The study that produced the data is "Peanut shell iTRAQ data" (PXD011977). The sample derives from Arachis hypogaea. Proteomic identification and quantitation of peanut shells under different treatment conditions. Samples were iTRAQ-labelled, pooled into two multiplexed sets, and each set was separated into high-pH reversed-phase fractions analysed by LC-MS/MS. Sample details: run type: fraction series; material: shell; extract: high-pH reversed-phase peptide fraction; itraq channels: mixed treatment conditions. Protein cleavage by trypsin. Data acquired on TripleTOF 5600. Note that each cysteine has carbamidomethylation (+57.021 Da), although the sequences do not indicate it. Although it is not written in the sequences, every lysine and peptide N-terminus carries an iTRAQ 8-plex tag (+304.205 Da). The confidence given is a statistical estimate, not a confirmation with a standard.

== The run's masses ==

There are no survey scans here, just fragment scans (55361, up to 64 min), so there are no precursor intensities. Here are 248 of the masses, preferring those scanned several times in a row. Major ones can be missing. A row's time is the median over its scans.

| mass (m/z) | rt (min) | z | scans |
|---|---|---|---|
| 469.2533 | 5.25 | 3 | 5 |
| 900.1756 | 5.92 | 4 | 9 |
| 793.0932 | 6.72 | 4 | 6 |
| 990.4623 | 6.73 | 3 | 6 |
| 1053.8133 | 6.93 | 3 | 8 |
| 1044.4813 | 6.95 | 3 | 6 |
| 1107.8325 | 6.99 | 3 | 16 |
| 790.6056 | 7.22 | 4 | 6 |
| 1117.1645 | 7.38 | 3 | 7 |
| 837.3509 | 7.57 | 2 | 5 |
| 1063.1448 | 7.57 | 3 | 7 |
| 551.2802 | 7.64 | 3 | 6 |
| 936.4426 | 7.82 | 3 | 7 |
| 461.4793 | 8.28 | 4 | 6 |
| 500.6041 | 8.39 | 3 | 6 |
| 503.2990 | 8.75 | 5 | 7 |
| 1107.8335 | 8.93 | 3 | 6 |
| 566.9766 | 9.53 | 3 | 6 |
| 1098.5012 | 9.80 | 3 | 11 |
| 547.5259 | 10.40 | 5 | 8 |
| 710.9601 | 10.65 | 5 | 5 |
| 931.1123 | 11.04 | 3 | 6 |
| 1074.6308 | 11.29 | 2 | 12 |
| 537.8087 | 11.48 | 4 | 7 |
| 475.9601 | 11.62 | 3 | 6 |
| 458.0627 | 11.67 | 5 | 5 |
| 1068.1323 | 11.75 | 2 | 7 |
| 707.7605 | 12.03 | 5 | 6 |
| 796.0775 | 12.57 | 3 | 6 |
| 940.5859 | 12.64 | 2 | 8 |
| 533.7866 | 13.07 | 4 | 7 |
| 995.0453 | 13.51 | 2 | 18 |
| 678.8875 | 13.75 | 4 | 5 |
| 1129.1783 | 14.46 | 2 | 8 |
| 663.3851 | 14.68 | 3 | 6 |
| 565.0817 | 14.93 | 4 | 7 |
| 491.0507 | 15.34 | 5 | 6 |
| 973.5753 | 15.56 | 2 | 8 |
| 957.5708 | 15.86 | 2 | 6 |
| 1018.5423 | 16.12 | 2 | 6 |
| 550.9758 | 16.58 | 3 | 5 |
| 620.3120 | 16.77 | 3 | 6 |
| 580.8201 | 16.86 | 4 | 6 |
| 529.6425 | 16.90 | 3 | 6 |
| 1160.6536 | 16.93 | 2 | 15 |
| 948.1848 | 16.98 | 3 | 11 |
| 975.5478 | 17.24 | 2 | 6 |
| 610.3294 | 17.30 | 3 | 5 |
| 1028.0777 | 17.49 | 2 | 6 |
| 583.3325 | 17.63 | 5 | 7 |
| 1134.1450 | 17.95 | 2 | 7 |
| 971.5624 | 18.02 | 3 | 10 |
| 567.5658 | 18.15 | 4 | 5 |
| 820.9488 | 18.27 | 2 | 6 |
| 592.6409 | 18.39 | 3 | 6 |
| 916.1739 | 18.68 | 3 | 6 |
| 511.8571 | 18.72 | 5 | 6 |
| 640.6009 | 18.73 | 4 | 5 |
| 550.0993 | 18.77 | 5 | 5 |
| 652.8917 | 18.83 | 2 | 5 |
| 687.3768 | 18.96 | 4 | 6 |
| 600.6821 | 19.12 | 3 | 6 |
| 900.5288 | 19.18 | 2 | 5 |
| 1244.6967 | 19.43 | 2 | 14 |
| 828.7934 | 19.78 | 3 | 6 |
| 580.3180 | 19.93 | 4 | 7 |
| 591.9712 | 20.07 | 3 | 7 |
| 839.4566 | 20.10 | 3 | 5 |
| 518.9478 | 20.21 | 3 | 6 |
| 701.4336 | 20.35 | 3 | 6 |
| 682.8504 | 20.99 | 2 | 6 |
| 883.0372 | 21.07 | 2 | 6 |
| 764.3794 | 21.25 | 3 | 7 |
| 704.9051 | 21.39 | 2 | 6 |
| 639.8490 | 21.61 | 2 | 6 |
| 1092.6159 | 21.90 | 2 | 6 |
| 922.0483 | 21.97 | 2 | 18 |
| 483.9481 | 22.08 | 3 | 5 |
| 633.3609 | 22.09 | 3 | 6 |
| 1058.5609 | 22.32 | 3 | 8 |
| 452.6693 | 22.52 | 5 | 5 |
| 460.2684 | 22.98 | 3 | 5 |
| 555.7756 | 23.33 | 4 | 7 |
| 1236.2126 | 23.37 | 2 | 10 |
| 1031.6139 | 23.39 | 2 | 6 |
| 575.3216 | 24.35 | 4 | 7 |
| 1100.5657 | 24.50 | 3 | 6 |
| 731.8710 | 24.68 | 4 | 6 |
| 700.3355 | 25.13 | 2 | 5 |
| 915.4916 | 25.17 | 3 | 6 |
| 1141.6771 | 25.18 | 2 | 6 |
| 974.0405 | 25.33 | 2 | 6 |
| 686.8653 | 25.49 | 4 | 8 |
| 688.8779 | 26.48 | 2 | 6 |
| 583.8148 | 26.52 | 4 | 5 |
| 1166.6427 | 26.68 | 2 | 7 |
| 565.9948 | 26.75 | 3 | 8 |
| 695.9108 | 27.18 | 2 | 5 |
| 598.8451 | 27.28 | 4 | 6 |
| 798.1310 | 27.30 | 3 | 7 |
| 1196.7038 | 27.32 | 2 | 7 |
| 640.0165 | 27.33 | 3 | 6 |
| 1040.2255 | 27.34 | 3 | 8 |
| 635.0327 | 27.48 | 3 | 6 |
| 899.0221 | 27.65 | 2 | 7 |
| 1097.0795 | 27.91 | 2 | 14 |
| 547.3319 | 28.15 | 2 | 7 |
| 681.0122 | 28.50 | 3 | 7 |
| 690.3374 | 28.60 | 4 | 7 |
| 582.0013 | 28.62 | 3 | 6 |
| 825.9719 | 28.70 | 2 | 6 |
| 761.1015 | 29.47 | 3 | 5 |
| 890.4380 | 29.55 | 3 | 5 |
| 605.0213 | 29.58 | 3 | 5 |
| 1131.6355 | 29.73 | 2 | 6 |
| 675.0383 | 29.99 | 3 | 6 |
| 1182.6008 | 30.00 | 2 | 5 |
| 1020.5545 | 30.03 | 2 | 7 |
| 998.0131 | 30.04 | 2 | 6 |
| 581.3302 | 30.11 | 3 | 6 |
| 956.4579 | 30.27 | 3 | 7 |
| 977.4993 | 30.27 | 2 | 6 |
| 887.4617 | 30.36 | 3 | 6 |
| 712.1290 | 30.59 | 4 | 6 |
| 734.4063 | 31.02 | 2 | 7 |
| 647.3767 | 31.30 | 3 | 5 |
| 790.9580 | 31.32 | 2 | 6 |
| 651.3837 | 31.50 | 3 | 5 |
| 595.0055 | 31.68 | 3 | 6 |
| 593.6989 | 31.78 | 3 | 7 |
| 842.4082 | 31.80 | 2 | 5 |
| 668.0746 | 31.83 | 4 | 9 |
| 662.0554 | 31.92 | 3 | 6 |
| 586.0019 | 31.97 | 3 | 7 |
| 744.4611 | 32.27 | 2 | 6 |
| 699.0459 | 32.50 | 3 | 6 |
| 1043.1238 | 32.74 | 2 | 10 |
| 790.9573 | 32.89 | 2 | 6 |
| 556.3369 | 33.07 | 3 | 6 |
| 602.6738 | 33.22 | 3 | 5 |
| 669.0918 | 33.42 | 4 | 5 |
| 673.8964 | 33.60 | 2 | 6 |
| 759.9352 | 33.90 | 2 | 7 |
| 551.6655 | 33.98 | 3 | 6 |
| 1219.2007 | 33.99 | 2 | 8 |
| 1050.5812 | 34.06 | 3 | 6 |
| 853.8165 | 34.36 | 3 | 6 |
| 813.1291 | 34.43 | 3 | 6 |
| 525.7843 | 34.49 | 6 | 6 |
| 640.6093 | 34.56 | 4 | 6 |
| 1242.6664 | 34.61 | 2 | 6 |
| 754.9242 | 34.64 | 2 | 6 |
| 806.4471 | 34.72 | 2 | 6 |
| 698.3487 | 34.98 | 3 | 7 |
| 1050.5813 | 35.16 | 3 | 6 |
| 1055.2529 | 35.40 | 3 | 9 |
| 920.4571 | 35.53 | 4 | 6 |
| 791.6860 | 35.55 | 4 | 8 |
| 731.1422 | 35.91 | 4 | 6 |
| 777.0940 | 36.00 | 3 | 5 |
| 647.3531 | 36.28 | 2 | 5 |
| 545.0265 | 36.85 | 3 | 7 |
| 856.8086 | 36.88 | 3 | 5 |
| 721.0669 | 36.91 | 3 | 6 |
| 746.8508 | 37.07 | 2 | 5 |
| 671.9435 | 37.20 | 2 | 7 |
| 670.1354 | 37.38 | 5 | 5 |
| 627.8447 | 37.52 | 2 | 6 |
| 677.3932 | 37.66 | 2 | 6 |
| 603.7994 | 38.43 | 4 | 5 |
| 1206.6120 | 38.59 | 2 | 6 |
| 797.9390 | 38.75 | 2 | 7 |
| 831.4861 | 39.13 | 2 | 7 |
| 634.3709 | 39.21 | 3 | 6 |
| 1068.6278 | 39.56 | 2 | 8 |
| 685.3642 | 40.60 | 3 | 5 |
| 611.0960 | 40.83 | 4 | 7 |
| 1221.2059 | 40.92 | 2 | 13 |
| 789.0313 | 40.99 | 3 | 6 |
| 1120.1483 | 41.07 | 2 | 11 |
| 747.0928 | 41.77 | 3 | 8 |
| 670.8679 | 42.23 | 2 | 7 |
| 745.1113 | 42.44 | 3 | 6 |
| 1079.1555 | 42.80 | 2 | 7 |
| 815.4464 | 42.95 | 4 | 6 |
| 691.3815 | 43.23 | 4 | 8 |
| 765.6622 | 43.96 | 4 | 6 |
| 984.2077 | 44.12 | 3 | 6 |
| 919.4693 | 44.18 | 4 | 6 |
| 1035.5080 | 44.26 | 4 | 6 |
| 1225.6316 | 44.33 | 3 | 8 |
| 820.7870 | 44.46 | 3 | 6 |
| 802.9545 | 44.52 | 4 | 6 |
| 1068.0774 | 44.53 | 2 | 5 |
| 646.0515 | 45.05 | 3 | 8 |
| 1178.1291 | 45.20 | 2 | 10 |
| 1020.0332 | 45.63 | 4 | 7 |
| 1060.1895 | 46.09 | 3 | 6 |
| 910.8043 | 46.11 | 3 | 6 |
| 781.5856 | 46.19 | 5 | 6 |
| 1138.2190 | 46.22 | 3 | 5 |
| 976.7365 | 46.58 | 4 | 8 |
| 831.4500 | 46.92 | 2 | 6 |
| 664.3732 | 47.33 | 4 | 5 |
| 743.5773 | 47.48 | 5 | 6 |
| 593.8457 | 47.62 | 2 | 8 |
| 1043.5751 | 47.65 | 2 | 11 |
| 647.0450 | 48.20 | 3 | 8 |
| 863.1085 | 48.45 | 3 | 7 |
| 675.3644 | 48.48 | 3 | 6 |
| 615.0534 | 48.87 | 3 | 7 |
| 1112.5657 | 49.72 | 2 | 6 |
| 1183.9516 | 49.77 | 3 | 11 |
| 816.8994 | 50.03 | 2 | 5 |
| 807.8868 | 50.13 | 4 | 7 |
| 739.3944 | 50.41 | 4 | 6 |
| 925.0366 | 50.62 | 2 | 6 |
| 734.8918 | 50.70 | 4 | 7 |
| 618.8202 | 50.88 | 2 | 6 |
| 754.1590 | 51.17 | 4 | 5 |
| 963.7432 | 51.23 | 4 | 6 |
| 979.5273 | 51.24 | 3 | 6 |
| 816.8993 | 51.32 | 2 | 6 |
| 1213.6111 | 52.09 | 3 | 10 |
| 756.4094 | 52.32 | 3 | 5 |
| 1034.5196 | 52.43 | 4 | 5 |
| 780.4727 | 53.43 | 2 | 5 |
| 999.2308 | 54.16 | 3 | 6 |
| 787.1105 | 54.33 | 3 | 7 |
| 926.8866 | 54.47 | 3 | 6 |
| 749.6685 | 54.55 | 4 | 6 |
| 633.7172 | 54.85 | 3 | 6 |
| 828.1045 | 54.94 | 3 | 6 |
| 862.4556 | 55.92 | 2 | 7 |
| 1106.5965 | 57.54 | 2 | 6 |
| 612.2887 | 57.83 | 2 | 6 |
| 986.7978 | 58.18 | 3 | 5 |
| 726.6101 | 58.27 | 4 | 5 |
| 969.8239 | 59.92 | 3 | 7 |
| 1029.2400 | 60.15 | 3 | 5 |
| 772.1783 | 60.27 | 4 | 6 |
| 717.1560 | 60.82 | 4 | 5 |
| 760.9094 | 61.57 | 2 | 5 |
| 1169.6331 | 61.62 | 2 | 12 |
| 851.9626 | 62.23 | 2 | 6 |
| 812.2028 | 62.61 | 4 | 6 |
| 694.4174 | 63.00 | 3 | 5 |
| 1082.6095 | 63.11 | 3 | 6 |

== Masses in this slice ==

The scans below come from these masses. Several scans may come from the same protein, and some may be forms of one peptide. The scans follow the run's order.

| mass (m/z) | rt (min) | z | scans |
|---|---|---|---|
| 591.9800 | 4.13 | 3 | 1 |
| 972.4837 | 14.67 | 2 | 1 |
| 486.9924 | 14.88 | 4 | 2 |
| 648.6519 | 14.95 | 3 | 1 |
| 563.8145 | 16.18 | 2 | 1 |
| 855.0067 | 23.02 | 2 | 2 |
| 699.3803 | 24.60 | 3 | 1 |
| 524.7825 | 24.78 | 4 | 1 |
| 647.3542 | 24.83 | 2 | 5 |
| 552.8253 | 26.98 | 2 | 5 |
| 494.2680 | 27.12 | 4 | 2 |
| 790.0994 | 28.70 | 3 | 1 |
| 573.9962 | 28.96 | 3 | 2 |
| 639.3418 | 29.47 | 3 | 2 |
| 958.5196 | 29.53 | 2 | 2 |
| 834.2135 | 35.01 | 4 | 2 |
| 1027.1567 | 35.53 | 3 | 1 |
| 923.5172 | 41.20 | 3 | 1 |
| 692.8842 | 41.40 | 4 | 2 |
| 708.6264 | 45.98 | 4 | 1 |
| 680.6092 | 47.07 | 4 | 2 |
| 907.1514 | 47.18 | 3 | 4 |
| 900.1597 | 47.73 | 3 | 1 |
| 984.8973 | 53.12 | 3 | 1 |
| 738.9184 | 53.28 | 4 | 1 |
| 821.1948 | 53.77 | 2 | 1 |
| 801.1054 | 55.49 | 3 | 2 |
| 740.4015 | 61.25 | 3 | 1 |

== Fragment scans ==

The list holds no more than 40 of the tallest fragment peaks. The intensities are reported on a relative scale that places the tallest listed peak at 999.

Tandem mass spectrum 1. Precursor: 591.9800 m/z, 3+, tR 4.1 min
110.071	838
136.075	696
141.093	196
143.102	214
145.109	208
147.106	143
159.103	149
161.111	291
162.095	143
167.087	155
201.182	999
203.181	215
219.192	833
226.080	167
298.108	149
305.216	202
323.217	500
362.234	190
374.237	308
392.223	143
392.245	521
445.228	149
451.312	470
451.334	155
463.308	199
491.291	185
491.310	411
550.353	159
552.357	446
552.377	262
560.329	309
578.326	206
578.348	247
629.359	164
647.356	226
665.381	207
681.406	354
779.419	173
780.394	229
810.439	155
Matched peaks: y1 +K (451.312), y2 +T (552.357), y3 +E (681.406), y4 +E (810.439), b1 +S (392.245), b2 +V (491.310), b3 +S (578.348), b4 +S (665.381), b5 +N (779.419), b3-18 (560.329), b4-18 (647.356), a3 (550.353)
Rank 1: SVSSNQGEETK
Match confidence: almost certain
From: RING-type domain-containing protein (Ahy_A10g047055, A0A445B1E6)

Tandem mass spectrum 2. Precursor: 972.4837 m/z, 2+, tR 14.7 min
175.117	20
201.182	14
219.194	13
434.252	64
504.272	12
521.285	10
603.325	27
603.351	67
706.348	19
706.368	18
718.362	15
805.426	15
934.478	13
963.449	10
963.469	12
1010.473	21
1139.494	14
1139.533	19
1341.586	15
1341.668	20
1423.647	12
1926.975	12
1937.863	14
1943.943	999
Matched peaks: y1 +R (175.117), y4 +SLE (504.272), y5 +V (603.351), y6 +D (718.362), y8 +YE (1010.473), y9 +E (1139.533), y12 +GQV (1423.647), b1 +E (434.252), b2 +S (521.285), b4 +GQ (706.368), b5 +V (805.426), b6 +E (934.478), b9 +YED (1341.586), parent-18^2 (963.469), parent (1943.943)
Rank 1: ESGQVEYEDVSLER
Match confidence: almost certain
From: RING-type domain-containing protein (Ahy_A10g047055, A0A445B1E6)

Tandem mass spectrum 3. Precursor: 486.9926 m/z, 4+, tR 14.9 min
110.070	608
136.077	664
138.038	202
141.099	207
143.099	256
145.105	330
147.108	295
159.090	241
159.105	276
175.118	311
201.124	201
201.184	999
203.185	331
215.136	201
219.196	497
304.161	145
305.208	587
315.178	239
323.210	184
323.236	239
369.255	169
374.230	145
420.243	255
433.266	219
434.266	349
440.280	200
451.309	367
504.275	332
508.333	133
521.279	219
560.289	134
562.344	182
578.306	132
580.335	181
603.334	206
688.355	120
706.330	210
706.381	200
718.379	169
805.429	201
Matched peaks: y1 +R (175.118), y2 +E (304.161), y4 +SL (504.275), y6 +DV (718.379), b2 +ES (521.279), b3 +G (578.306), b5 +QV (805.429), b3-18 (560.289), b4-18 (688.355), Y immonium (136.077)
Rank 1: ESGQVEYEDVSLER via the M+1 peak
Match confidence: almost certain
From: RING-type domain-containing protein (Ahy_A10g047055, A0A445B1E6)

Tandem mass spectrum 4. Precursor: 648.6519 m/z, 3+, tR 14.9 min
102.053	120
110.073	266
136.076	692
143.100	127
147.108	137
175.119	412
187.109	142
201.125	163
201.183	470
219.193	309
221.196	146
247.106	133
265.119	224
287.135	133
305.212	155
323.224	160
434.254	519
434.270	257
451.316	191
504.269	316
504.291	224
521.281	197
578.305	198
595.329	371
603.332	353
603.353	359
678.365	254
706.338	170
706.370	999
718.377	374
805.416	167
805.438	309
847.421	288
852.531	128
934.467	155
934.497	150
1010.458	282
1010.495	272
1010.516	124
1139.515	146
The same neutral mass as scan 2, in a different charge state and at about the same time. Recurring here: scan 2's b5, b6, y1, y4, y5, y6, y8 and y9.
Matched peaks: y1 +R (175.119), y4 +SLE (504.269), y5 +V (603.353), y6 +D (718.377), y7 +E (847.421), y8 +Y (1010.495), y9 +E (1139.515), b1 +E (434.254), b2 +S (521.281), b3 +G (578.305), b4 +Q (706.370), b5 +V (805.438), b6 +E (934.467), y2-17 (287.135), int(VS) (187.109), int(SL) (201.125), E immonium (102.053), Y immonium (136.076), intact tag (305.212)
Rank 1: ESGQVEYEDVSLER
Match confidence: almost certain
From: RING-type domain-containing protein (Ahy_A10g047055, A0A445B1E6)

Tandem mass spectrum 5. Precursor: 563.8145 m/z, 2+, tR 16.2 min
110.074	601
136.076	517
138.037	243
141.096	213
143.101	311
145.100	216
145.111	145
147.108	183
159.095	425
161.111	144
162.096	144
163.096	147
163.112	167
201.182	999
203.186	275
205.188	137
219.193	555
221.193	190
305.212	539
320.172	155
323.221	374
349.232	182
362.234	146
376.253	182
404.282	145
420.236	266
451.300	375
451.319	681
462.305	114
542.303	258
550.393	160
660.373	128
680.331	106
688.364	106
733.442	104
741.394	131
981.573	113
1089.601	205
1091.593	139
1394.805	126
Matched peaks: no assignments
Rank 1: no reliable match

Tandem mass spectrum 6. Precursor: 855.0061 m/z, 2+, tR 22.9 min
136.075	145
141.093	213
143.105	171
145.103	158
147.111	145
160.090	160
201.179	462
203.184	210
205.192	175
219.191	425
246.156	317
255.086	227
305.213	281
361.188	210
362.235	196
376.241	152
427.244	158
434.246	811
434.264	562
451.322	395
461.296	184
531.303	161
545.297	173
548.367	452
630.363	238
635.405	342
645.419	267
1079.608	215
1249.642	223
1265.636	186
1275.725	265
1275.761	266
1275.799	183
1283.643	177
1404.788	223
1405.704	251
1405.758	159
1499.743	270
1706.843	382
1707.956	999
Matched peaks: y1 +K (451.322), y2 +P (548.367), y3 +S (635.405), y9 (1275.761), b2 +EP (531.303), intact tag (305.213)
Rank 1: EPVPFSLSPK
Match confidence: highly likely
From: a variant or close relative of pyruvate decarboxylase (Ahy_A10g051169, A0A445BBS5)

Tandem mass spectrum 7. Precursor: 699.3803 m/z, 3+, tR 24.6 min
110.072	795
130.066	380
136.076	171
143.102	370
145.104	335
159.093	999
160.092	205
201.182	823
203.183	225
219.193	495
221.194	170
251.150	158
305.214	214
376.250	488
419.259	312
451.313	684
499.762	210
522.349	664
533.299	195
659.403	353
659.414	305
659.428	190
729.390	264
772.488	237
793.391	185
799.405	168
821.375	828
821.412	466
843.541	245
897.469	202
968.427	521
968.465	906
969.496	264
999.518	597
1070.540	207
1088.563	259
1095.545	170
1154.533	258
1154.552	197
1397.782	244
Matched peaks: y1 +K (451.313), y2 +A (522.349), y3 +H (659.414), y4 +L (772.488), y5 +A (843.541), b1 +N (419.259), b6 (968.465), b7 +W (1154.533), H immonium (110.072), W immonium (159.093), intact tag (305.214)
Rank 1: NSEGEFWVALHAK
Match confidence: almost certain
From: Strictosidine synthase conserved region domain-containing protein (Ahy_B06g080343, A0A444YHW0)

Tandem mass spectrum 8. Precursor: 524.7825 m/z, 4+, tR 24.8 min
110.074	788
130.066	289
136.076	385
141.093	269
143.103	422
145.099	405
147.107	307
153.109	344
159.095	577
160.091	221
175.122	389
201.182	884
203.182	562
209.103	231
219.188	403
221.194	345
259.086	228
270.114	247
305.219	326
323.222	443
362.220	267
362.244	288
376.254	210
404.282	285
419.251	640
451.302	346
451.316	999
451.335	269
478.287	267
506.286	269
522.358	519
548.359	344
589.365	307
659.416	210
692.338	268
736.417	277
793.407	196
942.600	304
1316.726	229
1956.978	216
The same neutral mass as scan 7, in a different charge state and at about the same time. The peaks in common include scan 7's b1, y1, y2 and y3.
Matched peaks: y1 +K (451.316), y2 +A (522.358), y3 +H (659.416), y6 +VAL (942.600), b1 +N (419.251), b2 +S (506.286), b4 +EG (692.338), a2 (478.287), H immonium (110.074)
Rank 1: NSEGEFWVALHAK
Match confidence: almost certain
From: Strictosidine synthase conserved region domain-containing protein (Ahy_B06g080343, A0A444YHW0)

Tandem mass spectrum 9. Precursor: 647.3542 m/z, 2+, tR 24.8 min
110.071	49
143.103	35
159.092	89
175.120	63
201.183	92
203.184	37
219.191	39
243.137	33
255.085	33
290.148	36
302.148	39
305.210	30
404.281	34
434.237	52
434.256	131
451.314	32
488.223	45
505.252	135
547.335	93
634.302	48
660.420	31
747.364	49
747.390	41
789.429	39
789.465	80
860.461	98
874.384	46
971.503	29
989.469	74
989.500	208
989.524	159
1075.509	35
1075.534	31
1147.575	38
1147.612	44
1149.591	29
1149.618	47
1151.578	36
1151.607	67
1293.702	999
Matched peaks: y1 +R (175.120), y4 +WGS (505.252), y5 +E (634.302), y6 +L (747.390), y7 +L (860.461), b1 +E (434.256), b2 +L (547.335), b3 +L (660.420), b4 +E (789.465), y3-17 (302.148), y4-17 (488.223), parent (1293.702), W immonium (159.092)
Rank 1: ELLEWGSR
Match confidence: almost certain
From: pyruvate decarboxylase (Ahy_A10g051169, A0A445BBS5)

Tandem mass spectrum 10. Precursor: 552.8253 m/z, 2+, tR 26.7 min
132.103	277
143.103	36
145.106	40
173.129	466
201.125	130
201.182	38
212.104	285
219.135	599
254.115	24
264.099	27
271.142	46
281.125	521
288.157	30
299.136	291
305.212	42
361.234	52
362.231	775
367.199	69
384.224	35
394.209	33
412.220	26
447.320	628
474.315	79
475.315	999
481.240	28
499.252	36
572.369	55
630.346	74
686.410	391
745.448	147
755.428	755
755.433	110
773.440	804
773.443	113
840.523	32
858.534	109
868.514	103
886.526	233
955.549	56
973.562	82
Matched peaks: y1 +I (132.103), y2 +S (219.135), y6 (630.346), b1 +G (362.231), b2 +I (475.315), b3 +P (572.369), b4 +N (686.410), b5 +S (773.443), b6 +I (886.526), b7 +S (973.562), y2-18 (201.125), b5-18 (755.433), b6-18 (868.514), b7-18 (955.549), a2 (447.320), a5 (745.448), a6 (858.534), int(PN) (212.104), int(PNS-18) (281.125), int(PNS) (299.136), int(IPNS) (412.220), int(PNSIS) (499.252), intact tag (305.212)
Rank 1: GIPNSISI
Match confidence: almost certain
From: Lipoxygenase (DS421_19g647410, A0A6B9V5K7)

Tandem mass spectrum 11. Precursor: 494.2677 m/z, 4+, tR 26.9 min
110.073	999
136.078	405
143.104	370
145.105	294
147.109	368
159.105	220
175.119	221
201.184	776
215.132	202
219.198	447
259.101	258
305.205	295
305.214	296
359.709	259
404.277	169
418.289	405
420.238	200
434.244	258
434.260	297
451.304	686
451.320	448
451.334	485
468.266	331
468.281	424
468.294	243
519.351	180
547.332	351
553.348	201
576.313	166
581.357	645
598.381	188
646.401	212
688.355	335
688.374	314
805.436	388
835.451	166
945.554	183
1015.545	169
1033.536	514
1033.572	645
Matched peaks: y1 +K (451.320), y2 +F (598.381), b1 +Y (468.281), b2 +L (581.357), b3^2 +H (359.709), b4 +S (805.436), b6 +LD (1033.572), y7-18^2 (576.313), y9-18^2 (688.355), b6-18 (1015.545), H immonium (110.073), Y immonium (136.078)
Rank 1: YLHSLDVEDFK
Match confidence: almost certain
From: NAP1-related protein (Ahy_A04g017664, A0A445DBR4)

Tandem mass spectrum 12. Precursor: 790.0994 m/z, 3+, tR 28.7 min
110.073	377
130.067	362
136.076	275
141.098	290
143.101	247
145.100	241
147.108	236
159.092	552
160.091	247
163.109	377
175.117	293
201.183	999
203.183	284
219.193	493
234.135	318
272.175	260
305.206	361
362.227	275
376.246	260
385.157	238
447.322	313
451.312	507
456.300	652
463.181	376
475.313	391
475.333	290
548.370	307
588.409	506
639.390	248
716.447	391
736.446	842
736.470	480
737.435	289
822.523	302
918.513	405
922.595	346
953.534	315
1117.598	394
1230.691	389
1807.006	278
Matched peaks: y1 +K (451.312), y3 +ST (639.390), y4 +P (736.446), b1 +G (362.227), b2 +I (475.313), b3 +L (588.409), b4 +Q (716.447), b6 +SD (918.513), b8 +QA (1117.598), b9 +L (1230.691), a2 (447.322), W immonium (159.092)
Rank 1: GILQSDQALWTDPSTK
Match confidence: almost certain
From: Peroxidase (Ahy_B03g062207, A0A444ZTJ6)

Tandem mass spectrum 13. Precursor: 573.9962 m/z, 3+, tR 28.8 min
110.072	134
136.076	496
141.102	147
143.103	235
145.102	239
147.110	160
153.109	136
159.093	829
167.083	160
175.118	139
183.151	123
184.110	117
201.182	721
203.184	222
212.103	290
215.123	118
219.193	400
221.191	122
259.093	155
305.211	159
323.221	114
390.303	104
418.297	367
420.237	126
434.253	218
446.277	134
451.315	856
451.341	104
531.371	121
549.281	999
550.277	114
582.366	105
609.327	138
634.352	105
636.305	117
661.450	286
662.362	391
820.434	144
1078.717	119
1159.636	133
Matched peaks: y1 +K (451.315), y3 +PL (661.450), b1 +E (434.253), b2 +D (549.281), b3 +L (662.362), intact tag (305.211)
Rank 1: EDLWPNPLK
Match confidence: almost certain
From: NAP1-related protein (Ahy_A04g017664, A0A445DBR4)

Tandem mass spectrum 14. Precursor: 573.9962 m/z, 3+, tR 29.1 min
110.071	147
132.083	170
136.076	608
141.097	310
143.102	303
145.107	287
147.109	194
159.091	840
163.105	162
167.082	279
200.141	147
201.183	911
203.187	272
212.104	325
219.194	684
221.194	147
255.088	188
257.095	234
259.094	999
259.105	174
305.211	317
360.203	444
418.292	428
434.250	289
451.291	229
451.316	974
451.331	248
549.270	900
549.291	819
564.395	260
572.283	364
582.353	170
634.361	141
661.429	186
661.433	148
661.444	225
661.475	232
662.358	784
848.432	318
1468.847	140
Same precursor as scan 13 and at about the same time. The peaks in common include that scan's b1, b2, b3, y1 and y3.
Matched peaks: y1 +K (451.316), y2 +L (564.395), y3 +P (661.444), b1 +E (434.250), b2 +D (549.270), b3 +L (662.358), b4 +W (848.432), a3 (634.361), W immonium (159.091), intact tag (305.211)
Rank 1: EDLWPNPLK
Match confidence: almost certain
From: NAP1-related protein (Ahy_A04g017664, A0A445DBR4)

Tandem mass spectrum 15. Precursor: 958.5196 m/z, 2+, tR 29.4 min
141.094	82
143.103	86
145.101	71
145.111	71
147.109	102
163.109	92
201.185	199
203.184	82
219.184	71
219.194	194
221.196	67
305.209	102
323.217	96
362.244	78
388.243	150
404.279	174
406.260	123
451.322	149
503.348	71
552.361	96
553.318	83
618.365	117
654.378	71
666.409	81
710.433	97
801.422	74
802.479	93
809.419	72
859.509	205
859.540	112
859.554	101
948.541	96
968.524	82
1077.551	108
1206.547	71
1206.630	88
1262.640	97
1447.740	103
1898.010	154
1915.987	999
Matched peaks: y1 +K (451.322), y2 +T (552.361), y4 +GT (710.433), y6 +EE (968.524), y8 +FF (1262.640), b1 +T (406.260), b2 +F (553.318), b3 +T (654.378), b6 +FFE (1077.551), intact tag (305.209)
Rank 1: TFTFFEEGTTK
Match confidence: almost certain
From: NAP1-related protein (Ahy_A04g017664, A0A445DBR4)

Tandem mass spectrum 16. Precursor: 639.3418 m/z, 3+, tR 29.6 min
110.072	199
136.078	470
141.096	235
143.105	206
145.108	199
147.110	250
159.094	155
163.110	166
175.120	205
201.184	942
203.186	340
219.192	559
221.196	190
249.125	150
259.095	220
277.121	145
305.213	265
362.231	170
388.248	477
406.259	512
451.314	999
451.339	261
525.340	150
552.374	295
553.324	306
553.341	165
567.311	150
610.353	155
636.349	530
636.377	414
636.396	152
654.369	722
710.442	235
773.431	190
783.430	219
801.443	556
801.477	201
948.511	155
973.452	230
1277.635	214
Same neutral mass as scan 15, in a different charge state and at about the same time. Recurring here: scan 15's b1, b2, b3, y1, y2 and y4.
Matched peaks: y1 +K (451.314), y2 +T (552.374), y4 +GT (710.442), b1 +T (406.259), b2 +F (553.324), b3 +T (654.369), b4 +F (801.443), b5 +F (948.511), y3-17 (636.396), b3-18 (636.377), b4-18 (783.430), a2 (525.340), intact tag (305.213)
Rank 1: TFTFFEEGTTK
Match confidence: almost certain
From: NAP1-related protein (Ahy_A04g017664, A0A445DBR4)

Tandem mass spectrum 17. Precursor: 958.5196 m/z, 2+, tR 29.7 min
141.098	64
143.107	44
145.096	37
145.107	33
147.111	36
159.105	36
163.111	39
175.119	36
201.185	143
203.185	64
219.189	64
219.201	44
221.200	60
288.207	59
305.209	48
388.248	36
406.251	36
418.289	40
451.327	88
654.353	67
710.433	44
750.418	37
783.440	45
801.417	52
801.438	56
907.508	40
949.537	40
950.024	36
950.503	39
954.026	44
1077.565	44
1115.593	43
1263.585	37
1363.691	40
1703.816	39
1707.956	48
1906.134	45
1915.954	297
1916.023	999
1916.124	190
The same precursor as scan 15 and at about the same time. Recurring here: that scan's b6, y1 and y4.
Matched peaks: y1 +K (451.327), y4 +GTT (710.433), y7 +FEE (1115.593), y9 +TF (1363.691), b4 (801.438), b6 +FE (1077.565), y6-18 (950.503), b4-18 (783.440), parent (1916.023)
Rank 1: TFTFFEEGTTK
Match confidence: highly likely
From: NAP1-related protein (Ahy_A04g017664, A0A445DBR4)

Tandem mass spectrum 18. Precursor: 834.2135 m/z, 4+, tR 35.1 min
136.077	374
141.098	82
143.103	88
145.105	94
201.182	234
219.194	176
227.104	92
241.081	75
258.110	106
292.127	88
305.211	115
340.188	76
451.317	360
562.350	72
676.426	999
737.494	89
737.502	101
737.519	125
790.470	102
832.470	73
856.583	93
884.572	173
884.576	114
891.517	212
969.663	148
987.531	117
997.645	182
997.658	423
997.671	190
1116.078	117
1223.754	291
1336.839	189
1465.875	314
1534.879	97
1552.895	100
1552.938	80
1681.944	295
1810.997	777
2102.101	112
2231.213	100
Matched peaks: y1 +K (451.317), y3 +PQ (676.426), y4 +N (790.470), y5 +T (891.517), b1 +K (737.519), b2 +F (884.576), b3 +L (997.671), b5 +PE (1223.754), b6 +L (1336.839), b7 +E (1465.875), b8 +S (1552.938), b9 +E (1681.944), b10 +E (1810.997), b11^2 +Y (987.531), b12 +Q (2102.101), b13^2 +E (1116.078), y2-17 (562.350), b8-18 (1534.879), b9-18^2 (832.470), a2 (856.583), a3 (969.663), int(QE) (258.110), int(YQ) (292.127), int(LPE) (340.188), Y immonium (136.077), intact tag (305.211)
Rank 1: KFLPELESEEYQELVTNPQK
Match confidence: almost certain
From: Lipoxygenase (DS421_19g647410, A0A6B9V5K7)

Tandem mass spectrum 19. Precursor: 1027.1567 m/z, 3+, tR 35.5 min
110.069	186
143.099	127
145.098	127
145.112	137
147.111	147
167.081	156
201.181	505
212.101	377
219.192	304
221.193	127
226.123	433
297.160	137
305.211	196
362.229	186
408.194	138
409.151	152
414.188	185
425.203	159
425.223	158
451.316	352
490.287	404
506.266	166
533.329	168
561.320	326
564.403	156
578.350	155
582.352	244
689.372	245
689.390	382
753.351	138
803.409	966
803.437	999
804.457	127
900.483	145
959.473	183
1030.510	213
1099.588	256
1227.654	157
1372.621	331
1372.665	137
Matched peaks: y1 +K (451.316), y2 +M (582.352), y5 +MDM (959.473), y6 +A (1030.510), y9 +PNM (1372.621), b1 +G (362.229), b2 +Q (490.287), b3 +A (561.320), b4 +Q (689.390), b5 +N (803.437), b6 +P (900.483), b8 +QA (1099.588), b9 +Q (1227.654), a3 (533.329), int(NP) (212.101), intact tag (305.211)
Rank 1: GQAQNPQAQMFSDPNMAMDMMK
Match confidence: almost certain
From: ER membrane protein complex subunit 3 (Ahy_A07g033144, A0A445C8C9)

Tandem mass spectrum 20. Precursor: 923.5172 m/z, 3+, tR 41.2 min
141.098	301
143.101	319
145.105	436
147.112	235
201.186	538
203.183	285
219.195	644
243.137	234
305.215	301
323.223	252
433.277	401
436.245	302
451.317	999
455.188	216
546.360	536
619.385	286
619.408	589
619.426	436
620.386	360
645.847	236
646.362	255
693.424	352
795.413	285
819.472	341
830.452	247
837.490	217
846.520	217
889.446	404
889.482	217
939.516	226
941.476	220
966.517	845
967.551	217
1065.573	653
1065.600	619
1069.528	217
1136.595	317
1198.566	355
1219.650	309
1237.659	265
Matched peaks: y1 +K (451.317), y3 +PA (619.408), y5 +VQ (846.520), b1 +Q (433.277), b2 +L (546.360), b3 +F (693.424), b5 +GS (837.490), b6 +E (966.517), b7 +V (1065.600), b9 +AT (1237.659), b5-18 (819.472), b9-18 (1219.650), intact tag (305.215)
Rank 1: QLFGSEVATAGELSEVVQPAK
Match confidence: almost certain
From: PX domain-containing protein (Ahy_B07g088085, A0A444YDM6)

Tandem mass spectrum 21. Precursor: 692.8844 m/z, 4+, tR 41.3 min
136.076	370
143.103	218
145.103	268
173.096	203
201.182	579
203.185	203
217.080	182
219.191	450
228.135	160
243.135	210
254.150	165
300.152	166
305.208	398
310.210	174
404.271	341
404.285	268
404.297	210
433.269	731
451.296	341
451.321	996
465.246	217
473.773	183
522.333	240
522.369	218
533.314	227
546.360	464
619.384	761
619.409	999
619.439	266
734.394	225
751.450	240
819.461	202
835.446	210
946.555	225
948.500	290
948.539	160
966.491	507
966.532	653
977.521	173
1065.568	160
Same neutral mass as scan 20, at another charge and at about the same time. Recurring here: scan 20's b1, b2, b6, y1 and y3.
Matched peaks: y1 +K (451.321), y2 +A (522.369), y3 +P (619.409), y3^2 (310.210), b1 +Q (433.269), b2 +L (546.360), b6 (966.532), b7 +V (1065.568), b5-18 (819.461), b6-18 (948.500)
Rank 1: QLFGSEVATAGELSEVVQPAK
Match confidence: highly likely
From: PX domain-containing protein (Ahy_B07g088085, A0A444YDM6)

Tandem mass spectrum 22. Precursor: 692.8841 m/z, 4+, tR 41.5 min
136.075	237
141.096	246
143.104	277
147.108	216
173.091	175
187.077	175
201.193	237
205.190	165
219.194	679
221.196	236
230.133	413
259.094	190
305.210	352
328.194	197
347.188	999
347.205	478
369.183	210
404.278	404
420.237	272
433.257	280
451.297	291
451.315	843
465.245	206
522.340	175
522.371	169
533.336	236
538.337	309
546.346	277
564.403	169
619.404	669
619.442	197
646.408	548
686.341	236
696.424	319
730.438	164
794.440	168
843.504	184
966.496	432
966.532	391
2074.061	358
Same precursor as scan 21 and at about the same time. Recurring here: scan 21's b2, b6, y1 and y3.
Matched peaks: y1 +K (451.315), y3 +PA (619.404), b2 +QL (546.346), b6 (966.532), y4-17 (730.438), intact tag (305.210)
Rank 1: QLFGSEVATAGELSEVVQPAK
Match confidence: about even
From: PX domain-containing protein (Ahy_B07g088085, A0A444YDM6), if the peptide is right

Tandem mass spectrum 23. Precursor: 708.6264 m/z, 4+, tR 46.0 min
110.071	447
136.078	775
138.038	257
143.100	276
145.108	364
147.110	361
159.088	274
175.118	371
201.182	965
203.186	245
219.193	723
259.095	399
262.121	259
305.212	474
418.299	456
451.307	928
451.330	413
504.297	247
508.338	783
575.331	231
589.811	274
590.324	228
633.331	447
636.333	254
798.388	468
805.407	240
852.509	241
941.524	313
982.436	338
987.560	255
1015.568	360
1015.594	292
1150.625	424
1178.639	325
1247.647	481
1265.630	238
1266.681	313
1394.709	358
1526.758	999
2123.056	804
Matched peaks: y2 +GK (508.338), b4 (852.509), b5 +Y (1015.568), b6 +Y (1178.639), b6^2 (589.811), b7^2 +S (633.331), b9 +FN (1526.758), b7-18 (1247.647), b8-18 (1394.709), a6 (1150.625), Y immonium (136.078), intact tag (305.212)
Rank 1: RFFPYYSFNVLGGLDNEGK
Match confidence: highly likely
From: Proteasome subunit beta (Ahy_A02g006243, A0A445E9A2)

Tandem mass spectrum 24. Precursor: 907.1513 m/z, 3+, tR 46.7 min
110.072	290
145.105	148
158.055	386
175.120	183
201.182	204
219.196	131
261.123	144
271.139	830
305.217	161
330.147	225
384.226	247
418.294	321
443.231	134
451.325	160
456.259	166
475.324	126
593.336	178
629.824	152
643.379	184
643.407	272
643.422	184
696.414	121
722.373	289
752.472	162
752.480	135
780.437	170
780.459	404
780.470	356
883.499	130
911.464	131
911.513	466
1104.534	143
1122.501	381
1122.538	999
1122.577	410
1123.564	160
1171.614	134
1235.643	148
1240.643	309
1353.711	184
Matched peaks: y1 +R (175.120), y5 (593.336), y6 +E (722.373), y10 (1122.538), y11 +L (1235.643), b1 +I (418.294), b2 +G (475.324), b4 +PA (643.407), b5 +H (780.470), b6 +M (911.513), b6^2 (456.259), b8 +PY (1171.614), b9^2 +S (629.824), y10-18 (1104.534), b9-18 (1240.643), b10-18 (1353.711), a5 (752.472), int(PY) (261.123), H immonium (110.072)
Rank 1: IGPAHMPYSLLLPTSDEGLTFR
Match confidence: almost certain
From: Lipoxygenase (DS421_19g647410, A0A6B9V5K7)

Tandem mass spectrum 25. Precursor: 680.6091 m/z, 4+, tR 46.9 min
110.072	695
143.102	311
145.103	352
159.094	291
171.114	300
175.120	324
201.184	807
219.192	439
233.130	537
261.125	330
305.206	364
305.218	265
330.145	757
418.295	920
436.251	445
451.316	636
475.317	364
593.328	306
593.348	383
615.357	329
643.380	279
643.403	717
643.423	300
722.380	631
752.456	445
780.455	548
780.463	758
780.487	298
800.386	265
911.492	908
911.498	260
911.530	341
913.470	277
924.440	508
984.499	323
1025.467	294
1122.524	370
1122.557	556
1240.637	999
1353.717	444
Same neutral mass as scan 24, at another charge and at about the same time. The peaks in common include that scan's b2, b4, b5, b6, y1, y5, y6 and y10.
Matched peaks: y1 +R (175.120), y5 (593.348), y6 +E (722.380), y8 +SD (924.440), y10 +PT (1122.557), b1 +I (418.295), b2 +G (475.317), b4 +PA (643.403), b5 +H (780.463), b6 +M (911.498), b9-18 (1240.637), b10-18 (1353.717), int(GL) (171.114), int(PY) (261.125), H immonium (110.072)
Rank 1: IGPAHMPYSLLLPTSDEGLTFR
Match confidence: highly likely
From: Lipoxygenase (DS421_19g647410, A0A6B9V5K7)

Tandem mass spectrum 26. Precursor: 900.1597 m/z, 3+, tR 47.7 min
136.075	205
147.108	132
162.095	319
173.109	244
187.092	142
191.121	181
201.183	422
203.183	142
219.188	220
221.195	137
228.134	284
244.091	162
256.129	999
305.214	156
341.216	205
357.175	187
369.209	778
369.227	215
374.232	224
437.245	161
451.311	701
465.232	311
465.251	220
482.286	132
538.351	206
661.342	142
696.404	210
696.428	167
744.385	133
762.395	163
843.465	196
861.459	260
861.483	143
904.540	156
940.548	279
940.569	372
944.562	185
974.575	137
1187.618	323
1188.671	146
Matched peaks: no assignments
Rank 1: none found

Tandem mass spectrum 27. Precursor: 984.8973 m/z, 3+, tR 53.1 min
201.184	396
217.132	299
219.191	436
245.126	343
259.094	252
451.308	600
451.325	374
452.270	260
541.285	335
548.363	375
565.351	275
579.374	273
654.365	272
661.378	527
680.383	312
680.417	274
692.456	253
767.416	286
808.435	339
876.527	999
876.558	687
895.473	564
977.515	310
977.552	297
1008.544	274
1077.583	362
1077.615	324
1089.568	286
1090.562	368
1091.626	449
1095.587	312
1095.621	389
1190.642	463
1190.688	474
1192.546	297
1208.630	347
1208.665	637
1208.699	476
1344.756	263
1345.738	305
Matched peaks: y1 +K (451.325), y2 +Q (579.374), y3 +L (692.456), y5 +PS (876.558), y7 +NT (1091.626), b1 +F (452.270), b2 +L (565.351), b3 +D (680.383), b5 +TN (895.473), b6 +I (1008.544), b7 +S (1095.587), b8 +I (1208.699), y18-18^2 (1077.615), b7-18 (1077.583), b8-18 (1190.688)
Rank 1: FLDTNISIPFAGPALNTPSLQK
Match confidence: highly likely
From: NADP-dependent oxidoreductase domain-containing protein (Ahy_A02g006687, A0A445EAM9)

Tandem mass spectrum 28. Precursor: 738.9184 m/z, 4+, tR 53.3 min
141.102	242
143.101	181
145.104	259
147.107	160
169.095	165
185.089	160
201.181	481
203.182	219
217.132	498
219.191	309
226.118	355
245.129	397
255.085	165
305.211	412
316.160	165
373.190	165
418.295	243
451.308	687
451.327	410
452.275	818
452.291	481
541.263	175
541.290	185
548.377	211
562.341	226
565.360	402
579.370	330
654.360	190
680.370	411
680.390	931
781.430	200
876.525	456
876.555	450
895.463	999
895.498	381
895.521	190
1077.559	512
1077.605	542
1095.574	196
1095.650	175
The same neutral mass as scan 27, in a different charge state and at about the same time. Shared peaks include scan 27's b1, b2, b3, b7, y1, y2 and y5.
Matched peaks: y1 +K (451.327), y2 +Q (579.370), y5 +PSL (876.555), b1 +F (452.275), b2 +L (565.360), b3 +D (680.390), b4 +T (781.430), b5 +N (895.498), b7 +IS (1095.574), y2-17 (562.341), b7-18 (1077.605), int(AGP) (226.118), intact tag (305.211)
Rank 1: FLDTNISIPFAGPALNTPSLQK
Match confidence: highly likely
From: NADP-dependent oxidoreductase domain-containing protein (Ahy_A02g006687, A0A445EAM9)

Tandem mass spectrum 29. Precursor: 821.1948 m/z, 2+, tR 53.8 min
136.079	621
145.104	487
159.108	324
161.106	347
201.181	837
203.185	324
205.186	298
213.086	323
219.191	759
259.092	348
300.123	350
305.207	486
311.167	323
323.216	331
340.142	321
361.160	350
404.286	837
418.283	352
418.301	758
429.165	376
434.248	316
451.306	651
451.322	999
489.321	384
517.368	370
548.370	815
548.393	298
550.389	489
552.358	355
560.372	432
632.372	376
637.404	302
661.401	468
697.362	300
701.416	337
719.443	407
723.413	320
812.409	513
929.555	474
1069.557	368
Matched peaks: no assignments
Rank 1: no peptide assigned

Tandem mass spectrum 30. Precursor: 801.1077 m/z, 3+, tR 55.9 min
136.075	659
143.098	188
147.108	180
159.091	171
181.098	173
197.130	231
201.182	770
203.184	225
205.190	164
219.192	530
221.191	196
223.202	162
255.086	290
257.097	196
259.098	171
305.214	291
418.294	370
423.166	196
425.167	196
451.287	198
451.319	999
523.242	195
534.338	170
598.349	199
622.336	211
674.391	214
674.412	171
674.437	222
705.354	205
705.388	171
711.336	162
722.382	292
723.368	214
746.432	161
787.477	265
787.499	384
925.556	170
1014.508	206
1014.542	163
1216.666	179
Matched peaks: y1 +K (451.319), y2 +M(ox) (598.349), b1 +L (418.294), b3 +QQ (674.412), b4 +L (787.499), b8 (1216.666), intact tag (305.214)
Rank 1: LQQLIDSNPVMLFM(ox)K
Match confidence: highly likely
From: Thioredoxin domain-containing protein (Ahy_A03g011579, A0A445DR51)

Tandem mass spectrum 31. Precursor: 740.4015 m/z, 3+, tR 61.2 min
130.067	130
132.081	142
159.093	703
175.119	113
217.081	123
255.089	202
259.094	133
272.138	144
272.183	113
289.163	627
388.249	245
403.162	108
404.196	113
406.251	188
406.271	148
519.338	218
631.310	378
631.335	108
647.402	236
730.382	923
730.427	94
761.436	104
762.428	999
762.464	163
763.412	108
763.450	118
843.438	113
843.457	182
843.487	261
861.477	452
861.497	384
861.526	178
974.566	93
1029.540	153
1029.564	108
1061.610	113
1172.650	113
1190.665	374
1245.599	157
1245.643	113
Matched peaks: y1 +R (175.119), y2 +N (289.163), y3 +D (404.196), y5 +NL (631.310), y6 +V (730.382), y7 +I (843.457), y8 +W (1029.540), y10 +SE (1245.643), b2 +TL (519.338), b3 +Q (647.402), b4 +D (762.428), b5 +V (861.497), b6 +I (974.566), b7 +S (1061.610), b8 +E (1190.665), y2-17 (272.138), b5-18 (843.487), b8-18 (1172.650), int(SE) (217.081), int(SEW) (403.162), W immonium (159.093)
Rank 1: TLQDVISEWIVNLDNR
Match confidence: almost certain
From: RING-type domain-containing protein (Ahy_A03g012309, A0A445DT17)

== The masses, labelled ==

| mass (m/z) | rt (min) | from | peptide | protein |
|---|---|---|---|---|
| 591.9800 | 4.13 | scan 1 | SVSSNQGEETK | RING-type domain-containing protein (A0A445B1E6) |
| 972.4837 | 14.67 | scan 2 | ESGQVEYEDVSLER | RING-type domain-containing protein (A0A445B1E6) |
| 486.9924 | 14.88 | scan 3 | ESGQVEYEDVSLER via the M+1 peak | RING-type domain-containing protein (A0A445B1E6) |
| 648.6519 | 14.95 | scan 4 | ESGQVEYEDVSLER | RING-type domain-containing protein (A0A445B1E6) |
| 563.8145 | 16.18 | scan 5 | unknown | - |
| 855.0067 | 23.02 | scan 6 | EPVPFSLSPK | a variant or close relative of pyruvate decarboxylase (A0A445BBS5) |
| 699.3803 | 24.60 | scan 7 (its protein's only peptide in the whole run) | NSEGEFWVALHAK | Strictosidine synthase conserved region domain-containing protein (A0A444YHW0) (rests on one peptide) |
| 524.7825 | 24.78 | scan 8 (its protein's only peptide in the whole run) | NSEGEFWVALHAK | Strictosidine synthase conserved region domain-containing protein (A0A444YHW0) (rests on one peptide) |
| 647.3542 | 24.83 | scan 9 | ELLEWGSR | pyruvate decarboxylase (A0A445BBS5) |
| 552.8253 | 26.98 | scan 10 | GIPNSISI | Lipoxygenase (A0A6B9V5K7) |
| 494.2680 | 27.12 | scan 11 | YLHSLDVEDFK | NAP1-related protein (A0A445DBR4) |
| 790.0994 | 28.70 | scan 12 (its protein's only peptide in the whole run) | GILQSDQALWTDPSTK | Peroxidase (A0A444ZTJ6) (rests on one peptide) |
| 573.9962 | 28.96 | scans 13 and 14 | EDLWPNPLK | NAP1-related protein (A0A445DBR4) |
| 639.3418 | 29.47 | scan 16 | TFTFFEEGTTK | NAP1-related protein (A0A445DBR4) |
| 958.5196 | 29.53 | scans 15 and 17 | TFTFFEEGTTK | NAP1-related protein (A0A445DBR4) |
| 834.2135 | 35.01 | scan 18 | KFLPELESEEYQELVTNPQK | Lipoxygenase (A0A6B9V5K7) |
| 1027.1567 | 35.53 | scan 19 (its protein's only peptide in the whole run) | GQAQNPQAQMFSDPNMAMDMMK | ER membrane protein complex subunit 3 (A0A445C8C9) (rests on one peptide) |
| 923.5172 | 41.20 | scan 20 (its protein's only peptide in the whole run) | QLFGSEVATAGELSEVVQPAK | PX domain-containing protein (A0A444YDM6) (rests on one peptide) |
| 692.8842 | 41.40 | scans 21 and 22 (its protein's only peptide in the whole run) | QLFGSEVATAGELSEVVQPAK | PX domain-containing protein (A0A444YDM6) (rests on one peptide) |
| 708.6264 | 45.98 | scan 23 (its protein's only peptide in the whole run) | RFFPYYSFNVLGGLDNEGK | Proteasome subunit beta (A0A445E9A2) (rests on one peptide) |
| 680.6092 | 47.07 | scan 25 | IGPAHMPYSLLLPTSDEGLTFR | Lipoxygenase (A0A6B9V5K7) |
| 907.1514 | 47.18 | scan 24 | IGPAHMPYSLLLPTSDEGLTFR | Lipoxygenase (A0A6B9V5K7) |
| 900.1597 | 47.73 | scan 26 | unknown | - |
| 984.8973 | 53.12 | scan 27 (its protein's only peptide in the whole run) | FLDTNISIPFAGPALNTPSLQK | NADP-dependent oxidoreductase domain-containing protein (A0A445EAM9) (rests on one peptide) |
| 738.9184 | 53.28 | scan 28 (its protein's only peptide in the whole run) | FLDTNISIPFAGPALNTPSLQK | NADP-dependent oxidoreductase domain-containing protein (A0A445EAM9) (rests on one peptide) |
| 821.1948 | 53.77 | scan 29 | unknown | - |
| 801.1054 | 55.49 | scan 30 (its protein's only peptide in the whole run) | LQQLIDSNPVMLFM(ox)K | Thioredoxin domain-containing protein (A0A445DR51) (rests on one peptide) |
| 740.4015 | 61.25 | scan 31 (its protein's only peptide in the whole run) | TLQDVISEWIVNLDNR | RING-type domain-containing protein (A0A445DT17) (rests on one peptide) |

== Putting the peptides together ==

- Scans 1, 2, 3 and 4: 2 peptides of RING-type domain-containing protein (Ahy_A10g047055, A0A445B1E6). These scans cover residues 133-157 of its 371 residues.
- Scans 6 and 9: 2 peptides of pyruvate decarboxylase (Ahy_A10g051169, A0A445BBS5) or of its close relatives.
- Scans 10, 18, 24 and 25: 3 peptides of Lipoxygenase (DS421_19g647410, A0A6B9V5K7). These scans cover residues 742-761 and 838-867 of its 867 residues.
- Scans 11, 13, 14, 15, 16 and 17: 3 peptides of NAP1-related protein (Ahy_A04g017664, A0A445DBR4). These scans cover residues 103-113, 139-149 and 205-213 of its 251 residues.